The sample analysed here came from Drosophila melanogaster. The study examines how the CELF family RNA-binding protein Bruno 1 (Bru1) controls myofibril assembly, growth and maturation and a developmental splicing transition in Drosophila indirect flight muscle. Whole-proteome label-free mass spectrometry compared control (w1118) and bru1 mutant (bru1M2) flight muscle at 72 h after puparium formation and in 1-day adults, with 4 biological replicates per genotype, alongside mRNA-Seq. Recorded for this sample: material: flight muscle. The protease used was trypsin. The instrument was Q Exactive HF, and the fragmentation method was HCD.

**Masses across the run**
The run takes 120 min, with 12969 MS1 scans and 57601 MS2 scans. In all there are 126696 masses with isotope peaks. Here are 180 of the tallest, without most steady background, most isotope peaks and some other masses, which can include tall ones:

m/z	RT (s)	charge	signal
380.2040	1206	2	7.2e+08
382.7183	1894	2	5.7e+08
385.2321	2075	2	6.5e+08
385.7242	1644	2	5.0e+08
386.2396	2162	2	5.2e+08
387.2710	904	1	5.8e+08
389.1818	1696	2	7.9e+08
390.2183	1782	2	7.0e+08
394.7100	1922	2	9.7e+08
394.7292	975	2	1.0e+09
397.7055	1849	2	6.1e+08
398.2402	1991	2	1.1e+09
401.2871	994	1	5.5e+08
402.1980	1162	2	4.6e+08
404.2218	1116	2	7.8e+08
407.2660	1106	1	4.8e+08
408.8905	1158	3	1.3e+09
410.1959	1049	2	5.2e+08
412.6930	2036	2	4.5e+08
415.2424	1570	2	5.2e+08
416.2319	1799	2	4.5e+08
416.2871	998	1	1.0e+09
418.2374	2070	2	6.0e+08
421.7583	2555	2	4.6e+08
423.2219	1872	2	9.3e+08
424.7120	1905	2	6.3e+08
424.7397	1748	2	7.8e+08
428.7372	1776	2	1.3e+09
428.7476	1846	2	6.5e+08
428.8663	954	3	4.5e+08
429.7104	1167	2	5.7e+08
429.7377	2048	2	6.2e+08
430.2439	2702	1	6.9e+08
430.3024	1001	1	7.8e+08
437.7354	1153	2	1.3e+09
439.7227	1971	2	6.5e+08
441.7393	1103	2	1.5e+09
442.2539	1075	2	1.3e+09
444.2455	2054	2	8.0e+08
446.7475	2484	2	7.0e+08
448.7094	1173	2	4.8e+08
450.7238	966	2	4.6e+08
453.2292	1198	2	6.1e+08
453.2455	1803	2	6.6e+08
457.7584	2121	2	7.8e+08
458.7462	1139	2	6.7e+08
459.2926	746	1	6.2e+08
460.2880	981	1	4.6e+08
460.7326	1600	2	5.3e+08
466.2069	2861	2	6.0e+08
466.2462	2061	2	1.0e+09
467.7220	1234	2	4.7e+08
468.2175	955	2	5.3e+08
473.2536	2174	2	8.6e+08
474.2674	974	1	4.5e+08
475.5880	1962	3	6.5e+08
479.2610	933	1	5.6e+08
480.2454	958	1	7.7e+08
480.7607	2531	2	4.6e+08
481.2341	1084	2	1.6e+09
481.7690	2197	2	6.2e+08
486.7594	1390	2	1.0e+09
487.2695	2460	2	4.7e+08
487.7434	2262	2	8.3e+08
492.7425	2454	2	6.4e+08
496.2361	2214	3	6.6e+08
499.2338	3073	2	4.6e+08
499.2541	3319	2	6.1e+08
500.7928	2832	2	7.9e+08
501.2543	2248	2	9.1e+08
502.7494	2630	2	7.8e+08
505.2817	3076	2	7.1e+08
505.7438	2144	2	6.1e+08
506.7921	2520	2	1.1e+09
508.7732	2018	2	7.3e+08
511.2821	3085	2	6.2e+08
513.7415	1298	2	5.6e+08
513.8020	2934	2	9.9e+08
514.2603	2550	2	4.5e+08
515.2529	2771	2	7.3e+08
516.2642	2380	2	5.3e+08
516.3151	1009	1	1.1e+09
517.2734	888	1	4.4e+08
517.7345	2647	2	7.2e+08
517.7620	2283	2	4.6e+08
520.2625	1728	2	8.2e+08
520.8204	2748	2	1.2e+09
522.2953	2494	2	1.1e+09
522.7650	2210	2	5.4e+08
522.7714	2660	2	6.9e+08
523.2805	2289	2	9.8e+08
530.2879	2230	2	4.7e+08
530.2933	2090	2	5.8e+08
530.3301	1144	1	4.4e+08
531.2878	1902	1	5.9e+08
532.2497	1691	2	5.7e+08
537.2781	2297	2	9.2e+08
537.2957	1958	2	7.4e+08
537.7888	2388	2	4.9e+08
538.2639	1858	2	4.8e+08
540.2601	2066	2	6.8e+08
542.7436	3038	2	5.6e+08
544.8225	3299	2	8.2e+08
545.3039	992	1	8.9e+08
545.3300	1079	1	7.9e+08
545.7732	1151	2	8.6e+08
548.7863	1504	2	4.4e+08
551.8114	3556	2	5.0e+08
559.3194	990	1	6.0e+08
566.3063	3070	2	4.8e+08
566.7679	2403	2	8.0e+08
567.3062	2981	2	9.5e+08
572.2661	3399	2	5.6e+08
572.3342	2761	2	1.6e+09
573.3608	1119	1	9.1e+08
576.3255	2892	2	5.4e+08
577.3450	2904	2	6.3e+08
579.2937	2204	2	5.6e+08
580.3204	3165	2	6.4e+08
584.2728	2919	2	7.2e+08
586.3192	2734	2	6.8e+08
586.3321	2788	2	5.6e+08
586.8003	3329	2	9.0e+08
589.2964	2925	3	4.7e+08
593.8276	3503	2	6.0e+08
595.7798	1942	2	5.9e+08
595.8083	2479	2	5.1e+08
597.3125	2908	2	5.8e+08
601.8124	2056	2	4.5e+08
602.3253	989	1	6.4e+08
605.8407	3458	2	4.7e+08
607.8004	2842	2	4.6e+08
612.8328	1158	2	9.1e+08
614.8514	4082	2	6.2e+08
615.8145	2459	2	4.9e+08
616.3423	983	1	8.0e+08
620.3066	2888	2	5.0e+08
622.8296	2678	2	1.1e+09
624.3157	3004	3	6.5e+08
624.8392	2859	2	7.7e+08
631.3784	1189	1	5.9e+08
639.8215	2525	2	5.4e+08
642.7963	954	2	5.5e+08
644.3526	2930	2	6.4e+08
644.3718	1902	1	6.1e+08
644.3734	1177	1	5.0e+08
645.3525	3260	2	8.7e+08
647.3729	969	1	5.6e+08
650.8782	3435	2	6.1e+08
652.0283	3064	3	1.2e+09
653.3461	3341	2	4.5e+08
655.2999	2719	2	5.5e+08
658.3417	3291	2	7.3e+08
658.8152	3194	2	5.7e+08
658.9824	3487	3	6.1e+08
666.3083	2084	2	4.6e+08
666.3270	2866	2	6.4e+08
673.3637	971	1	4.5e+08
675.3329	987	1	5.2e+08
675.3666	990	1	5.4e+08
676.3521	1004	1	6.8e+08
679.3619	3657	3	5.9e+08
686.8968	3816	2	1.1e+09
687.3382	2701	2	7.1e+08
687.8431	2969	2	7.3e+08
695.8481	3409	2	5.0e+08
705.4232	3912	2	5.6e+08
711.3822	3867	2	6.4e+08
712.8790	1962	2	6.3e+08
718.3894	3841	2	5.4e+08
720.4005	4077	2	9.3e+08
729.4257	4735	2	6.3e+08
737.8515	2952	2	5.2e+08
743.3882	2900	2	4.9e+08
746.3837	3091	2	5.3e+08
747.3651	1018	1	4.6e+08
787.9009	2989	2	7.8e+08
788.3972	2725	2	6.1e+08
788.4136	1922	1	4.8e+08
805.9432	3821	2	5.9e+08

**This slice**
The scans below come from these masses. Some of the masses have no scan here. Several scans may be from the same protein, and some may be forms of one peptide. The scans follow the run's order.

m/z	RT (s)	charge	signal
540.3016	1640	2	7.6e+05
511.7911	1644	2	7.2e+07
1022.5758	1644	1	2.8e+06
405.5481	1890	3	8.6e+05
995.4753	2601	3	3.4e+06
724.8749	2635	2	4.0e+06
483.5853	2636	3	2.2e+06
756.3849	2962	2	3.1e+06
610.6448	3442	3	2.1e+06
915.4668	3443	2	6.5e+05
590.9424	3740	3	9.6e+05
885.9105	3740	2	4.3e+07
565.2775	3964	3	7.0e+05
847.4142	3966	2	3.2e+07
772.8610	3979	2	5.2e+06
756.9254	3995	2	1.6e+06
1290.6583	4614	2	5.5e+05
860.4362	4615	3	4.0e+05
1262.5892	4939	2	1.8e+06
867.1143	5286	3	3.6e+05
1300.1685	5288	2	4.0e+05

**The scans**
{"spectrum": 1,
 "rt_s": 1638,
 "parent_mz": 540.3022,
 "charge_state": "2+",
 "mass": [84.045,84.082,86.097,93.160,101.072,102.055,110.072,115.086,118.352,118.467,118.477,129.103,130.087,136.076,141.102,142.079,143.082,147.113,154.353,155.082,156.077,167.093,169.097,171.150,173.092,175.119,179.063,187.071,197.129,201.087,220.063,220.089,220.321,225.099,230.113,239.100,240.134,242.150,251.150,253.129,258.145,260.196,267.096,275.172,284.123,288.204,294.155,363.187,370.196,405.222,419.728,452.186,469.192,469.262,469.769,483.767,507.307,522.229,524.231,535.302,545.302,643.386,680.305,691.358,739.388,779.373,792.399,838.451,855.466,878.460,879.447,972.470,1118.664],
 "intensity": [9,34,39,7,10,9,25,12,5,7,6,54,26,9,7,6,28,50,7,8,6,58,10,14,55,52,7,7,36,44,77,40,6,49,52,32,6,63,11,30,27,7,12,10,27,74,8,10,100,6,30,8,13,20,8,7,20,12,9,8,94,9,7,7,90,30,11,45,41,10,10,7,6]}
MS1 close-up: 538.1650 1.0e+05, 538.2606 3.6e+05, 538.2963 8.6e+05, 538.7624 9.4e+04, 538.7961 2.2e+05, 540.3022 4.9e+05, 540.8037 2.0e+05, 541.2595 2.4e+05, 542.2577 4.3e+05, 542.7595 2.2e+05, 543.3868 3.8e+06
Matches:
1) AAVVH[+57.0215]GAELR: 70%
2) anything else: 30%
Source protein: Sodium/potassium-transporting ATPase subunit alpha (Atpalpha, P13607), if the peptide is right
Peak assignments:
m/z 84.045: immonium E-H2O
m/z 86.097: immonium L/I
m/z 102.055: immonium E
m/z 110.072: immonium H
m/z 115.086: a2
m/z 143.082: b2
m/z 175.119: y1
m/z 242.150: b3
m/z 288.204: y2
m/z 370.196: y6^2
m/z 419.728: y7^2
m/z 452.186: int. H[+57.0215]GAE
m/z 469.262: y8^2
m/z 507.307: a5
m/z 535.302: b5
m/z 545.302: y5
m/z 739.388: y6
m/z 792.399: b8
m/z 838.451: y7

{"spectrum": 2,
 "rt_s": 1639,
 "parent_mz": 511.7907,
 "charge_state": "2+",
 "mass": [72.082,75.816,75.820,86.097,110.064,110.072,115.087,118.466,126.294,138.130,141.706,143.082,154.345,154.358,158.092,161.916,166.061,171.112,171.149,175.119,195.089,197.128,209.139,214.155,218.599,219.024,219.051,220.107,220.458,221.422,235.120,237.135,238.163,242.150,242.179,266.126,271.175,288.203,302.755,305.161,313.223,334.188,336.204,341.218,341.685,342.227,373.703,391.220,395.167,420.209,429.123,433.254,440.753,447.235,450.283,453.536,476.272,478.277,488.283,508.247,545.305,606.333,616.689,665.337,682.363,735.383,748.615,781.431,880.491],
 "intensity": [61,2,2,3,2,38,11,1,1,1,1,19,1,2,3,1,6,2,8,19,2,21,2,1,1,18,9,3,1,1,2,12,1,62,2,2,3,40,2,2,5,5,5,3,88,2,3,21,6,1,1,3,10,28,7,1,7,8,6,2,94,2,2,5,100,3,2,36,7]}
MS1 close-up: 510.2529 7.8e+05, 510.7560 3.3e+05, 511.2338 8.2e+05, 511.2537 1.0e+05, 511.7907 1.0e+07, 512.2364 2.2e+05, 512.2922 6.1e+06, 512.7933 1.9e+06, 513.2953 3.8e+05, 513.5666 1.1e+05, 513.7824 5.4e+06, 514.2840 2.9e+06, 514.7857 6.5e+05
Matches:
1) AAVVHGAELR: 99%
Source protein: Sodium/potassium-transporting ATPase subunit alpha (Atpalpha, P13607)
Peak assignments:
m/z 72.082: immonium V
m/z 86.097: immonium L/I
m/z 110.072: immonium H
m/z 115.087: a2
m/z 143.082: b2
m/z 158.092: y1-NH3
m/z 171.112: int. AV
m/z 175.119: y1
m/z 195.089: int. HG
m/z 209.139: int. VH-CO
m/z 214.155: a3
m/z 237.135: int. VH
m/z 242.150: b3
m/z 266.126: int. HGA
m/z 271.175: y2-NH3
m/z 288.203: y2
m/z 313.223: a4
m/z 336.204: int. VVH
m/z 341.218: b4
m/z 341.685: y6^2
m/z 391.220: y7^2
m/z 395.167: int. HGAE
m/z 440.753: y8^2
m/z 450.283: a5
m/z 476.272: y9^2
m/z 478.277: b5
m/z 488.283: y4
m/z 545.305: y5
m/z 606.333: b7
m/z 665.337: y6-NH3
m/z 682.363: y6
m/z 735.383: b8
m/z 781.431: y7
m/z 880.491: y8

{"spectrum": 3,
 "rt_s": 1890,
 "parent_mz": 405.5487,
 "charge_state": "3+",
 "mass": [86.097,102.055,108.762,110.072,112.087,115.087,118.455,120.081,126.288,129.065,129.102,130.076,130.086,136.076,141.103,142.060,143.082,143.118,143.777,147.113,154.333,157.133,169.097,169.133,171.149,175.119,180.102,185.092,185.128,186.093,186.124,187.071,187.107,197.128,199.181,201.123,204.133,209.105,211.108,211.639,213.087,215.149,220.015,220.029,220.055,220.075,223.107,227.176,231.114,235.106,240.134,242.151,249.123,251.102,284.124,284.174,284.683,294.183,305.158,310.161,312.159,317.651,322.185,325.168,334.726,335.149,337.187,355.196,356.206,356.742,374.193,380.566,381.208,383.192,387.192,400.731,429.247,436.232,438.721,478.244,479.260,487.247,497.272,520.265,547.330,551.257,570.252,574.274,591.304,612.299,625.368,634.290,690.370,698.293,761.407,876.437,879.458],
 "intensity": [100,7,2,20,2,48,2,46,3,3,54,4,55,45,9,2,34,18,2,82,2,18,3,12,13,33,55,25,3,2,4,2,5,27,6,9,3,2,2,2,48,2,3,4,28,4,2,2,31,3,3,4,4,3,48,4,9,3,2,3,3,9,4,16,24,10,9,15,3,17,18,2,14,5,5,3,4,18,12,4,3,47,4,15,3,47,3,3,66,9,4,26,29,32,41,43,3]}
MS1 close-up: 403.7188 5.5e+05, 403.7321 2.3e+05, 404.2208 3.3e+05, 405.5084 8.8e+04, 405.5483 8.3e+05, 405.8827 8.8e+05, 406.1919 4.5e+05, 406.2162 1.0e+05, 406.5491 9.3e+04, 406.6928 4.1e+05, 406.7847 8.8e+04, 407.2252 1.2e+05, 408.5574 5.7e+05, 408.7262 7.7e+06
Matches:
1) AAVPDAVAK[+57.0215]C[+57.0215]R: 90%
Source protein: Sodium/potassium-transporting ATPase subunit alpha (Atpalpha, P13607)
Peak assignments:
m/z 112.087: immonium R-NH3
m/z 115.087: a2
m/z 143.082: b2
m/z 175.119: y1
m/z 242.151: b3
m/z 284.124: int. PDA
m/z 325.168: y8^3
m/z 335.149: y2
m/z 381.208: y6^2
m/z 383.192: int. AVPD
m/z 438.721: y7^2
m/z 478.244: y8-H2O^2
m/z 487.247: y8^2
m/z 520.265: y3
m/z 574.274: y4-NH3
m/z 591.304: y4
m/z 690.370: y5
m/z 761.407: y6
m/z 876.437: y7

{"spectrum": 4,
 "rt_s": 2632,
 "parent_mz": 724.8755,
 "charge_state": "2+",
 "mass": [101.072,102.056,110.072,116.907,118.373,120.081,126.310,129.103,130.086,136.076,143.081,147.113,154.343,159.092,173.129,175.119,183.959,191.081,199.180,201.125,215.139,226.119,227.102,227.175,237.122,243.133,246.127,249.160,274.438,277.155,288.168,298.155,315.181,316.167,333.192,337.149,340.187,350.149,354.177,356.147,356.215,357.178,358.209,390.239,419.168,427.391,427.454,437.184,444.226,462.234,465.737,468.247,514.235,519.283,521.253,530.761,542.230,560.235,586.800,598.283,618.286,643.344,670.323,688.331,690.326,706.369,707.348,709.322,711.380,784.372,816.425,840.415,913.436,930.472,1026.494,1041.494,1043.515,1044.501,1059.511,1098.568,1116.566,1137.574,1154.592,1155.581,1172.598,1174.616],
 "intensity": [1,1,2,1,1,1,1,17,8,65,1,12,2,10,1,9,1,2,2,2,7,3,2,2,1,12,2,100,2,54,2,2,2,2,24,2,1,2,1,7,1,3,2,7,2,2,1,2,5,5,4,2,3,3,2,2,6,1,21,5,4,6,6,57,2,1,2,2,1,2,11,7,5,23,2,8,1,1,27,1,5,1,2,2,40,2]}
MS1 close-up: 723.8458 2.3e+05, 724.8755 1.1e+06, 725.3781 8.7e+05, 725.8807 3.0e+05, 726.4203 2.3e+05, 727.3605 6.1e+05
Matches:
1) YIIENKPEEWK: 99%
Source protein: Ejaculatory bulb-specific protein 3 (EbpIII, Q9W1C9)
Peak assignments:
m/z 102.056: immonium E
m/z 129.103: y1-H2O
m/z 130.086: y1-NH3
m/z 136.076: immonium Y
m/z 147.113: y1
m/z 159.092: immonium W
m/z 199.180: int. II-CO
m/z 215.139: int. IE-CO
m/z 227.102: int. PE
m/z 227.175: int. II
m/z 243.133: int. IE
m/z 249.160: a2
m/z 277.155: b2
m/z 315.181: y2-H2O
m/z 316.167: y2-NH3
m/z 333.192: y2
m/z 356.147: int. PEE
m/z 356.215: int. IIE
m/z 357.178: int. IEN
m/z 390.239: b3
m/z 444.226: y3-H2O
m/z 462.234: y3
m/z 465.737: y7^2
m/z 519.283: b4
m/z 521.253: y8-H2O^2
m/z 586.800: y9^2
m/z 643.344: y10^2
m/z 670.323: y5-H2O
m/z 688.331: y5
m/z 816.425: y6
m/z 913.436: y7-NH3
m/z 930.472: y7
m/z 1041.494: y8-H2O
m/z 1059.511: y8
m/z 1116.566: b9
m/z 1154.592: y9-H2O
m/z 1172.598: y9

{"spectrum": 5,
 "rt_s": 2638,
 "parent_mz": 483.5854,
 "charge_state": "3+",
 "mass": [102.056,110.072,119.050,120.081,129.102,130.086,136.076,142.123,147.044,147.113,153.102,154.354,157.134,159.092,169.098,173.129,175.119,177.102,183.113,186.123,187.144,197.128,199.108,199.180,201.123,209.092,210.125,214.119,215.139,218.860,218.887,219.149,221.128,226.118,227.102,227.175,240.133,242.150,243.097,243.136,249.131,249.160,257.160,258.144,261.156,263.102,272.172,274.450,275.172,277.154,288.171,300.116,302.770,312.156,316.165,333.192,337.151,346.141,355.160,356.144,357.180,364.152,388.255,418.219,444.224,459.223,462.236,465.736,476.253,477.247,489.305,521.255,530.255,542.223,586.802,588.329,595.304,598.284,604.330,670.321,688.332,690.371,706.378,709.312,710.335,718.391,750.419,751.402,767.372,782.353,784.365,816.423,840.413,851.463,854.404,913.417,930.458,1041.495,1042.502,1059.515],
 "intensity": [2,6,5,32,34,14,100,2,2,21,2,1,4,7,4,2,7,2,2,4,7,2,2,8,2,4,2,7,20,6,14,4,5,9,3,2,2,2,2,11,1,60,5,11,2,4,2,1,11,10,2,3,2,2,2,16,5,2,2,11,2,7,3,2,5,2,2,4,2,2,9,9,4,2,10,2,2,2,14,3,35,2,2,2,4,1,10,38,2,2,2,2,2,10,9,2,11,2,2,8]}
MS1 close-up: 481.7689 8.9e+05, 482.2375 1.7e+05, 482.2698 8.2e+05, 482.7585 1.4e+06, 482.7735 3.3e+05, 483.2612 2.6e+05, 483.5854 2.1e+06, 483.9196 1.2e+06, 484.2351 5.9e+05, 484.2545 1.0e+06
Same neutral mass as scan 4, at another charge and at about the same time. The peaks in common include scan 4's y2, y3, y5, y6, y7, y7^2, y8 and y9^2.
Matches:
1) YIIENKPEEWK: 99%
Source protein: Ejaculatory bulb-specific protein 3 (EbpIII, Q9W1C9)
Peak assignments:
m/z 102.056: immonium E
m/z 129.102: y1-H2O
m/z 130.086: y1-NH3
m/z 136.076: immonium Y
m/z 147.113: y1
m/z 159.092: immonium W
m/z 199.108: int. PE-CO
m/z 199.180: int. II-CO
m/z 209.092: int. PE-H2O
m/z 215.139: int. IE-CO
m/z 227.102: int. PE
m/z 227.175: int. II
m/z 243.136: int. IE
m/z 249.160: a2
m/z 277.154: b2
m/z 316.165: y2-NH3
m/z 333.192: y2
m/z 356.144: int. PEE
m/z 357.180: int. IEN
m/z 444.224: y3-H2O
m/z 462.236: y3
m/z 465.736: y7^2
m/z 521.255: y8-H2O^2
m/z 530.255: y8^2
m/z 542.223: int. PEEW
m/z 586.802: y9^2
m/z 670.321: y5-H2O
m/z 688.332: y5
m/z 816.423: y6
m/z 930.458: y7
m/z 1041.495: y8-H2O
m/z 1042.502: y8-H2O+i
m/z 1059.515: y8

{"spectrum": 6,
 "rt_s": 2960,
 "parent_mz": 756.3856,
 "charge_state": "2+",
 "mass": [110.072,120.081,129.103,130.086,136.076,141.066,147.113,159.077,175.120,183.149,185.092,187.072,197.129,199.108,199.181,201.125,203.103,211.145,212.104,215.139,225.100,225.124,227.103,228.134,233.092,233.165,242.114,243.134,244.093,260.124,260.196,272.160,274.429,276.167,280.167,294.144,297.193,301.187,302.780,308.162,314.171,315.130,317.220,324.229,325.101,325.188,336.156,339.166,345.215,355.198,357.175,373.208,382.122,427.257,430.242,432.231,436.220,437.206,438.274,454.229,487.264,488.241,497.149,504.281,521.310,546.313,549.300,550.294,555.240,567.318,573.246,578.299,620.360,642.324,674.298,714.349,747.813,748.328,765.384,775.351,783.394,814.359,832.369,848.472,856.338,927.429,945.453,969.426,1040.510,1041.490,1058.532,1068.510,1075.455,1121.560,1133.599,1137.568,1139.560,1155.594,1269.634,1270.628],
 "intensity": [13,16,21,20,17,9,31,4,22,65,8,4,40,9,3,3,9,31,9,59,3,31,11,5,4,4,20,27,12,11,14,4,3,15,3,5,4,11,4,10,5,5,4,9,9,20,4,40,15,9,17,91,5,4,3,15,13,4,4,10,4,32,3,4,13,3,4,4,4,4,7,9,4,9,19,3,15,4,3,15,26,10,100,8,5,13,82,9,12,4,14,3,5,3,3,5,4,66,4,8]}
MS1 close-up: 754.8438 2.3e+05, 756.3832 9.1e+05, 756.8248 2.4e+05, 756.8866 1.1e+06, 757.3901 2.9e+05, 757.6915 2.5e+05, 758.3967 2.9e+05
Matches:
1) ELNPILGTGEDPEK: 99%
Source protein: L-lactate dehydrogenase (Ldh, Q95028)
Peak assignments:
m/z 129.103: y1-H2O
m/z 130.086: y1-NH3
m/z 141.066: int. GT-H2O
m/z 147.113: y1
m/z 159.077: int. GT
m/z 183.149: int. PI-CO
m/z 187.072: int. GE
m/z 199.108: int. PE-CO
m/z 211.145: int. PI
m/z 212.104: int. NP
m/z 215.139: a2
m/z 225.124: b2-H2O
m/z 227.103: int. PE
m/z 228.134: int. LN
m/z 243.134: b2
m/z 272.160: int. LGT
m/z 324.229: int. PIL
m/z 325.188: int. LNP
m/z 339.166: b3-H2O
m/z 355.198: y3-H2O
m/z 357.175: b3
m/z 373.208: y3
m/z 436.220: b4-H2O
m/z 437.206: b4-NH3
m/z 438.274: int. LNPI
m/z 454.229: b4
m/z 549.300: b5-H2O
m/z 567.318: b5
m/z 578.299: y11^2
m/z 674.298: y6
m/z 775.351: y7
m/z 814.359: y8-H2O
m/z 832.369: y8
m/z 945.453: y9
m/z 1058.532: y10
m/z 1139.560: b11
m/z 1155.594: y11
m/z 1269.634: y12

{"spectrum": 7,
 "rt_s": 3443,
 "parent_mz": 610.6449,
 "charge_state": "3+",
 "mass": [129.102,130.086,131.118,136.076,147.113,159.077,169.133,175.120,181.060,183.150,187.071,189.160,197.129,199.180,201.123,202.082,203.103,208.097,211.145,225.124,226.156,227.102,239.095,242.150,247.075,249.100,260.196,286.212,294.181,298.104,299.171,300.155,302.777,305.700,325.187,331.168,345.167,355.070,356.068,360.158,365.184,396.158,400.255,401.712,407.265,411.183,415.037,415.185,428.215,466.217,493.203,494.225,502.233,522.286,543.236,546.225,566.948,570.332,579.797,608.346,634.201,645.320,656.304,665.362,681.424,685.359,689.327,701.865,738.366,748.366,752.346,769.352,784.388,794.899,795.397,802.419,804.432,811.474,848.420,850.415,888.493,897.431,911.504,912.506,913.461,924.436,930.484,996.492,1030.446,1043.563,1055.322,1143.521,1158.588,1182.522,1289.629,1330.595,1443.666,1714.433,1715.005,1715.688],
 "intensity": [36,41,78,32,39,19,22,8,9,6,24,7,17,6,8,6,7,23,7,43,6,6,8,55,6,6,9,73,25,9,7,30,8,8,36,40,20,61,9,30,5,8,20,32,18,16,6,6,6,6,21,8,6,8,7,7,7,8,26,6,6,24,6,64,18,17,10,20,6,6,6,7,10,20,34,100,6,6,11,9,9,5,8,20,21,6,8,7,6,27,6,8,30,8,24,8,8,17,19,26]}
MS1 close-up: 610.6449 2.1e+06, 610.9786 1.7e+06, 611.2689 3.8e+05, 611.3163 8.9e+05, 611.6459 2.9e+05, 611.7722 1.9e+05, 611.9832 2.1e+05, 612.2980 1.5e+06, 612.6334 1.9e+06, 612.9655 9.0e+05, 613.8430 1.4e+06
Matches:
1) LQGELMDLQHGSNFLK: 99%
Source protein: L-lactate dehydrogenase (Ldh, Q95028)
Peak assignments:
m/z 129.102: y1-H2O
m/z 130.086: y1-NH3
m/z 147.113: y1
m/z 225.124: b2-NH3
m/z 242.150: b2
m/z 260.196: y2
m/z 299.171: b3
m/z 300.155: int. GEL
m/z 360.158: int. LMD
m/z 401.712: y7^2
m/z 407.265: y3
m/z 411.183: b4-NH3
m/z 428.215: b4
m/z 522.286: y9^2
m/z 579.797: y10^2
m/z 608.346: y5
m/z 645.320: y11^2
m/z 665.362: y6
m/z 701.865: y12^2
m/z 769.352: b7-H2O
m/z 794.899: y14^2
m/z 795.397: y14^2+i
m/z 802.419: y7
m/z 850.415: y15-NH3^2
m/z 913.461: y8-NH3
m/z 930.484: y8
m/z 1043.563: y9
m/z 1158.588: y10
m/z 1289.629: y11

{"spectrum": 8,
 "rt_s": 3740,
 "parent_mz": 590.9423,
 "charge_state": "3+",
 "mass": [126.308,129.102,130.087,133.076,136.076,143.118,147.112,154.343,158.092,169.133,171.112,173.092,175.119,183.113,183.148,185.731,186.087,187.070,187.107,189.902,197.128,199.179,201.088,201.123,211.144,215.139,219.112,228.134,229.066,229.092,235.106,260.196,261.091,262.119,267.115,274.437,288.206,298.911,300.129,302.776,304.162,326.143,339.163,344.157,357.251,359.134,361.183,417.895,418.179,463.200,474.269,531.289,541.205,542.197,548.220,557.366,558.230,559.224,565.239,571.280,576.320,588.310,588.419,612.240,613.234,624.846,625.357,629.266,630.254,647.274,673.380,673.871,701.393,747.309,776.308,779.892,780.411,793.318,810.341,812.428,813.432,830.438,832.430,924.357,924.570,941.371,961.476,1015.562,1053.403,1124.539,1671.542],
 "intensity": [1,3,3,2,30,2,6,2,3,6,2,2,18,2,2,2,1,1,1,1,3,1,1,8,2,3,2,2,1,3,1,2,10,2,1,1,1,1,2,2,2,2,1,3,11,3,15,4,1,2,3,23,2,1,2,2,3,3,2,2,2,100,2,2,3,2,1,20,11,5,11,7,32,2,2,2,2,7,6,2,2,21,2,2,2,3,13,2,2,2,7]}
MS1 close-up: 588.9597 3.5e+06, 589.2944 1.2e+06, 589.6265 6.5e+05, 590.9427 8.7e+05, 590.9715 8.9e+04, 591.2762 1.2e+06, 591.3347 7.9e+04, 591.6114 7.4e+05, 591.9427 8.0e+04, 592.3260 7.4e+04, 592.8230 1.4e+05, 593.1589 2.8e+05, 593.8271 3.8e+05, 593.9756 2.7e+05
Matches:
1) EAFNNAYMELGGLGER: 99%
Source protein: Sodium/potassium-transporting ATPase subunit alpha (Atpalpha, P13607)
Peak assignments:
m/z 136.076: immonium Y
m/z 143.118: int. LG-CO
m/z 158.092: y1-NH3
m/z 171.112: int. LG
m/z 173.092: a2
m/z 175.119: y1
m/z 186.087: int. NA
m/z 187.070: int. GE
m/z 201.088: b2
m/z 219.112: int. AF
m/z 228.134: int. LGG
m/z 229.092: int. NN
m/z 235.106: int. AY
m/z 261.091: int. ME
m/z 262.119: int. FN
m/z 300.129: int. NNA
m/z 304.162: y2
m/z 344.157: y3-NH3
m/z 361.183: y3
m/z 474.269: y4
m/z 531.289: y5
m/z 558.230: b5-H2O
m/z 571.280: y6-NH3
m/z 588.310: y6
m/z 629.266: b6-H2O
m/z 630.254: b6-NH3
m/z 647.274: b6
m/z 701.393: y7
m/z 793.318: b7-NH3
m/z 810.341: b7
m/z 812.428: y8-H2O
m/z 830.438: y8
m/z 924.357: b8-NH3
m/z 961.476: y9
m/z 1053.403: b9-NH3
m/z 1124.539: y10

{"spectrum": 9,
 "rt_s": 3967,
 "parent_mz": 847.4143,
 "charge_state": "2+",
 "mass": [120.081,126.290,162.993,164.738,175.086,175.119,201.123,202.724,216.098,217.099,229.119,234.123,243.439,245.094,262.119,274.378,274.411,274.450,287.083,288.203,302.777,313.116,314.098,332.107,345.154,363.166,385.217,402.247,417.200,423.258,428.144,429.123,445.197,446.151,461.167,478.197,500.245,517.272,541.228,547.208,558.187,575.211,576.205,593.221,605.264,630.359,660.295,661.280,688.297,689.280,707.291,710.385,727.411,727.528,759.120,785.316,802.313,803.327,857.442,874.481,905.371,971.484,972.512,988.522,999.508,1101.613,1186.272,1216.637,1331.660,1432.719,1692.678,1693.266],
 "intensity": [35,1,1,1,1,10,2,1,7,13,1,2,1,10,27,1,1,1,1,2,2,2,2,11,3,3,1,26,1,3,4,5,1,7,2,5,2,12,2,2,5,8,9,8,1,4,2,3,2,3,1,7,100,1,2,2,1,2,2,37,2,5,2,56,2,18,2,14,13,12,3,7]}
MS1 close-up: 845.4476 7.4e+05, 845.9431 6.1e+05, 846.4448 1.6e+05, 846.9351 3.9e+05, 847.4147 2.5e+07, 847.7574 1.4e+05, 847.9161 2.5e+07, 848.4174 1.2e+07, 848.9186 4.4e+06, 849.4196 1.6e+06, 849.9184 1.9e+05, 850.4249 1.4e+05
Matches:
1) FNTDDINFPIDNLR: 99%
Source protein: Sodium/potassium-transporting ATPase subunit alpha (Atpalpha, P13607)
Peak assignments:
m/z 120.081: immonium F
m/z 175.119: y1
m/z 201.123: int. DI-CO
m/z 216.098: int. NT
m/z 229.119: int. DI
m/z 234.123: a2
m/z 245.094: b2-NH3
m/z 262.119: b2
m/z 288.203: y2
m/z 314.098: int. TDD-H2O
m/z 332.107: int. TDD
m/z 345.154: b3-H2O
m/z 363.166: b3
m/z 385.217: y3-NH3
m/z 402.247: y3
m/z 445.197: int. TDDI
m/z 446.151: int. NTDD
m/z 461.167: b4-NH3
m/z 478.197: b4
m/z 500.245: y4-NH3
m/z 517.272: y4
m/z 575.211: b5-H2O
m/z 593.221: b5
m/z 630.359: y5
m/z 688.297: b6-H2O
m/z 689.280: b6-NH3
m/z 710.385: y6-NH3
m/z 727.411: y6
m/z 803.327: b7-NH3
m/z 874.481: y7
m/z 988.522: y8
m/z 1101.613: y9
m/z 1216.637: y10
m/z 1331.660: y11
m/z 1432.719: y12

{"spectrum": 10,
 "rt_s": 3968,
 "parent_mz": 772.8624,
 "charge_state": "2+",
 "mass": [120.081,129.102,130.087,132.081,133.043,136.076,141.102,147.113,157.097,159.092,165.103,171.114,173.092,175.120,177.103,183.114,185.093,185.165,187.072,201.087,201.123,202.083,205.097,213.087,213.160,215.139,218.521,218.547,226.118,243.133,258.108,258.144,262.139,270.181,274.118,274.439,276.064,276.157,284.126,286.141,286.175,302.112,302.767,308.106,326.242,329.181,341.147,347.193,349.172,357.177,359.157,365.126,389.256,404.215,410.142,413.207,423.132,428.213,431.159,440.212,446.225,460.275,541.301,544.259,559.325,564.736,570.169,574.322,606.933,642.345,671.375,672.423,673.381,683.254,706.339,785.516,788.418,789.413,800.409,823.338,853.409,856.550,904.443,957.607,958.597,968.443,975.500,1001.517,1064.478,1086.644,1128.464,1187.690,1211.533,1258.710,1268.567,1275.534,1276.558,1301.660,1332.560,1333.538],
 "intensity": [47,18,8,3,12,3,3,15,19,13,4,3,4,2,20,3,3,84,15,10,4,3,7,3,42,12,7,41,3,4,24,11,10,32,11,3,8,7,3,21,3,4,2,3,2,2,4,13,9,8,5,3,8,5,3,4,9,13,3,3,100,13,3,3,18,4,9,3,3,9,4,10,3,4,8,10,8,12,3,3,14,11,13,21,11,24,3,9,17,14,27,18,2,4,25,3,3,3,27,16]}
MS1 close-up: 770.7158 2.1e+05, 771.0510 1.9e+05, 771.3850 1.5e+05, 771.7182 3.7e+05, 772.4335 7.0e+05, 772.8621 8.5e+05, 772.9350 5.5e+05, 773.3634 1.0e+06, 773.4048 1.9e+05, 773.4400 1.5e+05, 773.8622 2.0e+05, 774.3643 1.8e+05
Matches:
1) VLGFC[+57.0215]DFM[+15.9949]LPSDK: 99%
Source protein: Sodium/potassium-transporting ATPase subunit alpha (Atpalpha, P13607)
Peak assignments:
m/z 120.081: immonium F
m/z 129.102: y1-H2O
m/z 130.087: y1-NH3
m/z 133.043: immonium C(cam)
m/z 147.113: y1
m/z 171.114: int. LG
m/z 177.103: int. GF-CO
m/z 185.093: int. PS
m/z 185.165: a2
m/z 205.097: int. GF
m/z 213.160: b2
m/z 262.139: y2
m/z 270.181: b3
m/z 276.064: int. C[+57.0215]D
m/z 308.106: int. FC[+57.0215]
m/z 349.172: y3
m/z 365.126: int. GFC[+57.0215]
m/z 423.132: int. FC[+57.0215]D
m/z 428.213: y4-H2O
m/z 446.225: y4
m/z 541.301: y5-H2O
m/z 564.736: y9^2
m/z 570.169: int. C[+57.0215]DFM[+15.9949]
m/z 642.345: y6-CH4SO
m/z 706.339: y6
m/z 789.413: y7-CH4SO
m/z 853.409: y7
m/z 904.443: y8-CH4SO
m/z 968.443: y8
m/z 1128.464: y9
m/z 1211.533: y10-CH4SO
m/z 1268.567: y11-CH4SO
m/z 1275.534: y10
m/z 1332.560: y11
Further peaks fit a co-eluting peptide: VGEATETALIVLAEK [z=2] - b2 157.097, y2 276.157, b3 286.141, y3 347.193, b4 357.177, y4 460.275, y7 785.516, y8 856.550, y10 1086.644, y11 1187.690

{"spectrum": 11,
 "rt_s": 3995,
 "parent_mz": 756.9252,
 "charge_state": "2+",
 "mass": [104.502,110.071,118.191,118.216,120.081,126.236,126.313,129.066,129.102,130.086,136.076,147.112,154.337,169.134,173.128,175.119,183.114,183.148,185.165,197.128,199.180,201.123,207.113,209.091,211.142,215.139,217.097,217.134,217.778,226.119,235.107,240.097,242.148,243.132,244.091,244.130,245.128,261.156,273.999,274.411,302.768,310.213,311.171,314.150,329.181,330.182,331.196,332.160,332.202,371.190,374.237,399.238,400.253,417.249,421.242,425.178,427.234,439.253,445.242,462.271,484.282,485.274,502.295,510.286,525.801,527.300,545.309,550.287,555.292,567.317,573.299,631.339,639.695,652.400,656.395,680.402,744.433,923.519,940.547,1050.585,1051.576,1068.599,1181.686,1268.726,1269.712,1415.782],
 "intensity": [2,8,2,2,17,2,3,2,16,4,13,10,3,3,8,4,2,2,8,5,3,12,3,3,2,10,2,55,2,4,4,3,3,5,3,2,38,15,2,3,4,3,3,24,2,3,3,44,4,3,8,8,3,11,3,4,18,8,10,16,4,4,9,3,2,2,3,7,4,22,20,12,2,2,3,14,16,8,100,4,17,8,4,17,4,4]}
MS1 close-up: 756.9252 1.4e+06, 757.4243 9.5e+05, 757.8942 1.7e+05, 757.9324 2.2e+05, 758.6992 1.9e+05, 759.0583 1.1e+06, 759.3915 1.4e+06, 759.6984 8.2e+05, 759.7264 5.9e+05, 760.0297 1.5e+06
Matches:
1) PFSLQPVLEQINK: 99%
Source protein: 3-hydroxyisobutyryl-CoA hydrolase, mitochondrial (Hibch, Q86BP1)
Peak assignments:
m/z 120.081: immonium F
m/z 129.102: y1-H2O
m/z 130.086: y1-NH3
m/z 147.112: y1
m/z 169.134: int. PV-CO
m/z 173.128: int. SL-CO
m/z 183.114: int. SL-H2O
m/z 197.128: int. PV
m/z 201.123: int. SL
m/z 207.113: int. FS-CO
m/z 215.139: int. LE-CO
m/z 217.097: int. FS-H2O
m/z 217.134: a2
m/z 226.119: int. QP
m/z 235.107: int. FS
m/z 242.148: int. LQ
m/z 243.132: int. LE
m/z 244.130: y2-NH3
m/z 245.128: b2
m/z 261.156: y2
m/z 310.213: int. PVL
m/z 311.171: int. SLQ-H2O
m/z 314.150: b3-H2O
m/z 329.181: int. SLQ
m/z 332.160: b3
m/z 371.190: int. LEQ
m/z 374.237: y3
m/z 417.249: a4
m/z 427.234: b4-H2O
m/z 439.253: int. PVLE
m/z 445.242: b4
m/z 462.271: y8-NH3^2
m/z 485.274: y4-NH3
m/z 502.295: y4
m/z 525.801: y9-H2O^2
m/z 545.309: a5
m/z 555.292: b5-H2O
m/z 567.317: int. PVLEQ
m/z 573.299: b5
m/z 631.339: y5
m/z 744.433: y6
m/z 923.519: y8-NH3
m/z 940.547: y8
m/z 1050.585: y9-H2O
m/z 1051.576: y9-NH3
m/z 1068.599: y9
m/z 1181.686: y10
m/z 1268.726: y11
m/z 1415.782: y12

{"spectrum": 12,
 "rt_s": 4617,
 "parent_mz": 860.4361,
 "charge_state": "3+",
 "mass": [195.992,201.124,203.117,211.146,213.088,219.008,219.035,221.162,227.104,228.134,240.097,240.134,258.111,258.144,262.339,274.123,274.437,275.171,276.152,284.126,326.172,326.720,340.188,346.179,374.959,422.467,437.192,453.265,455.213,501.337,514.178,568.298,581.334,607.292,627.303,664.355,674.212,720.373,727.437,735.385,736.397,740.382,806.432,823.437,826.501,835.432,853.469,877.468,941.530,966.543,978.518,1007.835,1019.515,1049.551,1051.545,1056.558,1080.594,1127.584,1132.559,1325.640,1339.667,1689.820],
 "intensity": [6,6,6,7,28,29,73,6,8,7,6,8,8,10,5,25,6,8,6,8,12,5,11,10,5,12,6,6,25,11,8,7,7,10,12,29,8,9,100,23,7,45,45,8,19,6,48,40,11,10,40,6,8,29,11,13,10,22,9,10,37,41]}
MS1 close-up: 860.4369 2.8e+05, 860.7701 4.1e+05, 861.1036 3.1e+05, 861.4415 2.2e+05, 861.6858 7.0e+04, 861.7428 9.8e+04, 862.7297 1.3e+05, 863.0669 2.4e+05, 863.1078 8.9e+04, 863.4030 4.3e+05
Matches:
1) IPDLETALLNC[+57.0215]PDADDVPELLQK: 98%
Source protein: 3-hydroxyisobutyryl-CoA hydrolase, mitochondrial (Hibch, Q86BP1)
Peak assignments:
m/z 211.146: b2
m/z 258.144: y2-NH3
m/z 275.171: y2
m/z 284.126: int. PDA
m/z 326.172: b3
m/z 340.188: int. PEL
m/z 455.213: int. PDLE
m/z 501.337: y4
m/z 514.178: int. PDADD
m/z 568.298: b5
m/z 727.437: y6
m/z 740.382: b7
m/z 826.501: y7
m/z 853.469: b8
m/z 941.530: y8
m/z 966.543: b9
m/z 1056.558: y9
m/z 1080.594: b10
m/z 1127.584: y10
m/z 1339.667: y12

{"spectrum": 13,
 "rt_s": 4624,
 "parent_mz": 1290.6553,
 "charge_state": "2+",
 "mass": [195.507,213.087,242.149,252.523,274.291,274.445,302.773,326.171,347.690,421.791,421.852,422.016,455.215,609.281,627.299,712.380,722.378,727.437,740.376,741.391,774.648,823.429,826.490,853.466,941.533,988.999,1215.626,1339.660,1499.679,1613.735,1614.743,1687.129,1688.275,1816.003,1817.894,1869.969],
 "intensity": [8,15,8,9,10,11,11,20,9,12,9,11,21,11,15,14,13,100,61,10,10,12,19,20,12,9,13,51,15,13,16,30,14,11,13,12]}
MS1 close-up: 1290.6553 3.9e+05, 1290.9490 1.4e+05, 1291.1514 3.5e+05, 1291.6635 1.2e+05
Matches:
1) IPDLETALLNC[+57.0215]PDADDVPELLQK with an M+1 precursor: 90%
Source protein: 3-hydroxyisobutyryl-CoA hydrolase, mitochondrial (Hibch, Q86BP1)
Peak assignments:
m/z 213.087: int. PD
m/z 242.149: int. LQ
m/z 326.171: b3
m/z 712.380: a7
m/z 722.378: b7-H2O
m/z 727.437: y6
m/z 740.376: b7
m/z 826.490: y7
m/z 853.466: b8
m/z 941.533: y8
m/z 1339.660: y12
m/z 1499.679: y13
m/z 1613.735: y14
m/z 1614.743: y14+i

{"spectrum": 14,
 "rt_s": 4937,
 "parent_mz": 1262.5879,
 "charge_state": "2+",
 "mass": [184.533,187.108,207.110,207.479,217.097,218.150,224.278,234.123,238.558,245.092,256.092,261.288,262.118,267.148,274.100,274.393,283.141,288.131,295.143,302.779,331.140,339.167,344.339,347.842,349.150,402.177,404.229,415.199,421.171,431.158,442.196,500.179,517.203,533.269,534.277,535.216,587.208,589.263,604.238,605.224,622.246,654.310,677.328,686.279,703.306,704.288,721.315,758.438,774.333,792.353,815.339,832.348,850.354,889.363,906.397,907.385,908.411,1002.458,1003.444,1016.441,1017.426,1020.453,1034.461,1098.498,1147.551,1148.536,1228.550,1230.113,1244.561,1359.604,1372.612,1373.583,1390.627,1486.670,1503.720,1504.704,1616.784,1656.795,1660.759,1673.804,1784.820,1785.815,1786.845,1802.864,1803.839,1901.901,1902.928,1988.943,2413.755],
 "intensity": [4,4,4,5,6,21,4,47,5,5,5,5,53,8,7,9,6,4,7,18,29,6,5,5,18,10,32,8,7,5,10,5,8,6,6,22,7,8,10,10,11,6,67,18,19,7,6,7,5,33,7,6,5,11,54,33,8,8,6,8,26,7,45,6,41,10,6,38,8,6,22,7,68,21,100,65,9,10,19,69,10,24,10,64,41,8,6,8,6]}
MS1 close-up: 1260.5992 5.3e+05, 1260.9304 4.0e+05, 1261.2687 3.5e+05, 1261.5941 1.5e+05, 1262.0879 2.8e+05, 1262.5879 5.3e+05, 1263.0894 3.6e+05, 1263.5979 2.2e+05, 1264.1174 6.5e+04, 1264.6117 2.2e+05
Matches:
1) NFSADSVEGILENLQNDGSEWAK with an M+1 precursor: 99%
Source protein: 3-hydroxyisobutyryl-CoA hydrolase, mitochondrial (Hibch, Q86BP1)
Peak assignments:
m/z 187.108: int. SV
m/z 218.150: y2
m/z 234.123: a2
m/z 245.092: b2-NH3
m/z 262.118: b2
m/z 331.140: b3-H2O
m/z 349.150: b3
m/z 402.177: b4-H2O
m/z 404.229: y3
m/z 421.171: int. FSAD
m/z 517.203: b5-H2O
m/z 533.269: y4
m/z 534.277: y4+i
m/z 535.216: b5
m/z 604.238: b6-H2O
m/z 605.224: b6-NH3
m/z 622.246: b6
m/z 677.328: y6
m/z 703.306: b7-H2O
m/z 704.288: b7-NH3
m/z 721.315: b7
m/z 774.333: y7-H2O
m/z 792.353: y7
m/z 832.348: b8-H2O
m/z 850.354: b8
m/z 889.363: b9-H2O
m/z 906.397: y8
m/z 907.385: b9
m/z 1002.458: b10-H2O
m/z 1003.444: b10-NH3
m/z 1016.441: y9-H2O
m/z 1017.426: y9-NH3
m/z 1020.453: b10
m/z 1034.461: y9
m/z 1147.551: y10
m/z 1244.561: b12-H2O
m/z 1359.604: b13-NH3
m/z 1372.612: y12-H2O
m/z 1373.583: y12-NH3
m/z 1390.627: y12
m/z 1486.670: y13-NH3
m/z 1503.720: y13
m/z 1616.784: y14
m/z 1656.795: y15-NH3
m/z 1673.804: y15
m/z 1784.820: y16-H2O
m/z 1785.815: y16-NH3
m/z 1802.864: y16
m/z 1901.901: y17
m/z 1988.943: y18

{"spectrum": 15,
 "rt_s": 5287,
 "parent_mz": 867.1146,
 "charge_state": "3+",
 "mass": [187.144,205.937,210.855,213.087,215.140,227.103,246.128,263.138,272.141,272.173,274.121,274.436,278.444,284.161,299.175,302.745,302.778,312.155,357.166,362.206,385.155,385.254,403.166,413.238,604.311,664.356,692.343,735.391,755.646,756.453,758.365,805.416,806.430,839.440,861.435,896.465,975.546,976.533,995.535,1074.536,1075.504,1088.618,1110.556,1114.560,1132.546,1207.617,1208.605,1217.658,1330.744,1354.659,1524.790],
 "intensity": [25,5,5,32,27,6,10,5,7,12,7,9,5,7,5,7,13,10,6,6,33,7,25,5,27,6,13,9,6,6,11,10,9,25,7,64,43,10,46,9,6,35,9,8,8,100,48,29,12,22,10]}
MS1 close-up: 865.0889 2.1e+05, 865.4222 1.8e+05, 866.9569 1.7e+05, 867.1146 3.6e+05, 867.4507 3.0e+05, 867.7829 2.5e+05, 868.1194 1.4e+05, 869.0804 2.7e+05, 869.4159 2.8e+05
Matches:
1) TLFAMPETAIGLFPDVGGSYFLPR: 90%
Source protein: 3-hydroxyisobutyryl-CoA hydrolase, mitochondrial (Hibch, Q86BP1)
Peak assignments:
m/z 187.144: a2
m/z 213.087: int. PD
m/z 215.140: b2
m/z 227.103: int. PE
m/z 272.173: y2
m/z 312.155: int. PDV
m/z 362.206: b3
m/z 385.254: y3
m/z 604.311: y11^2
m/z 839.440: y7
m/z 861.435: precursor-NH3^3
m/z 896.465: y8
m/z 995.535: y9
m/z 1110.556: y10
m/z 1114.560: b11-H2O
m/z 1207.617: y11
m/z 1524.790: y14

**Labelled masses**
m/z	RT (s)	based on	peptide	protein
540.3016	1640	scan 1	AAVVH[+57.0215]GAELR (uncertain)	Atpalpha, if the peptide is right
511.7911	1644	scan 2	AAVVHGAELR	Atpalpha
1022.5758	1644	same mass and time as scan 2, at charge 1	AAVVHGAELR	Atpalpha
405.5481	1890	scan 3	AAVPDAVAK[+57.0215]C[+57.0215]R	Atpalpha
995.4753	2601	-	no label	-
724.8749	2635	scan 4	YIIENKPEEWK	EbpIII
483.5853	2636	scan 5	YIIENKPEEWK	EbpIII
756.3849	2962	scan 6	ELNPILGTGEDPEK	Ldh
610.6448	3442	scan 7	LQGELMDLQHGSNFLK	Ldh
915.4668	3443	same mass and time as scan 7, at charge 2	LQGELMDLQHGSNFLK	Ldh
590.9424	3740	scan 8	EAFNNAYMELGGLGER	Atpalpha
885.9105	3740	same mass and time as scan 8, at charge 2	EAFNNAYMELGGLGER	Atpalpha
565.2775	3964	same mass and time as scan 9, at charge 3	FNTDDINFPIDNLR	Atpalpha
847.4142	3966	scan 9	FNTDDINFPIDNLR	Atpalpha
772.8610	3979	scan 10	VLGFC[+57.0215]DFM[+15.9949]LPSDK	Atpalpha
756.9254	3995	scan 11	PFSLQPVLEQINK	Hibch
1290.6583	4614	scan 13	IPDLETALLNC[+57.0215]PDADDVPELLQK with an M+1 precursor	Hibch
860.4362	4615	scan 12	IPDLETALLNC[+57.0215]PDADDVPELLQK	Hibch
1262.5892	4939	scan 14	NFSADSVEGILENLQNDGSEWAK with an M+1 precursor	Hibch
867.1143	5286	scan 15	TLFAMPETAIGLFPDVGGSYFLPR	Hibch
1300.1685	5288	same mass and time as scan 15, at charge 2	TLFAMPETAIGLFPDVGGSYFLPR	Hibch

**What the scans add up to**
- Scans 2, 3, 8, 9 and 10: 5 peptides of Sodium/potassium-transporting ATPase subunit alpha (Atpalpha, P13607). These scans cover residues 554-582, 589-602, 615-625 and 680-689 of its 1041 residues. Scan 1 may belong here too.
- Scans 6 and 7: 2 peptides of L-lactate dehydrogenase (Ldh, Q95028). These scans cover residues 58-73 and 213-226 of its 332 residues.
- Scans 11, 12, 13, 14 and 15: 4 peptides of 3-hydroxyisobutyryl-CoA hydrolase, mitochondrial (Hibch, Q86BP1). These scans cover residues 168-191, 227-249 and 257-292 of its 386 residues.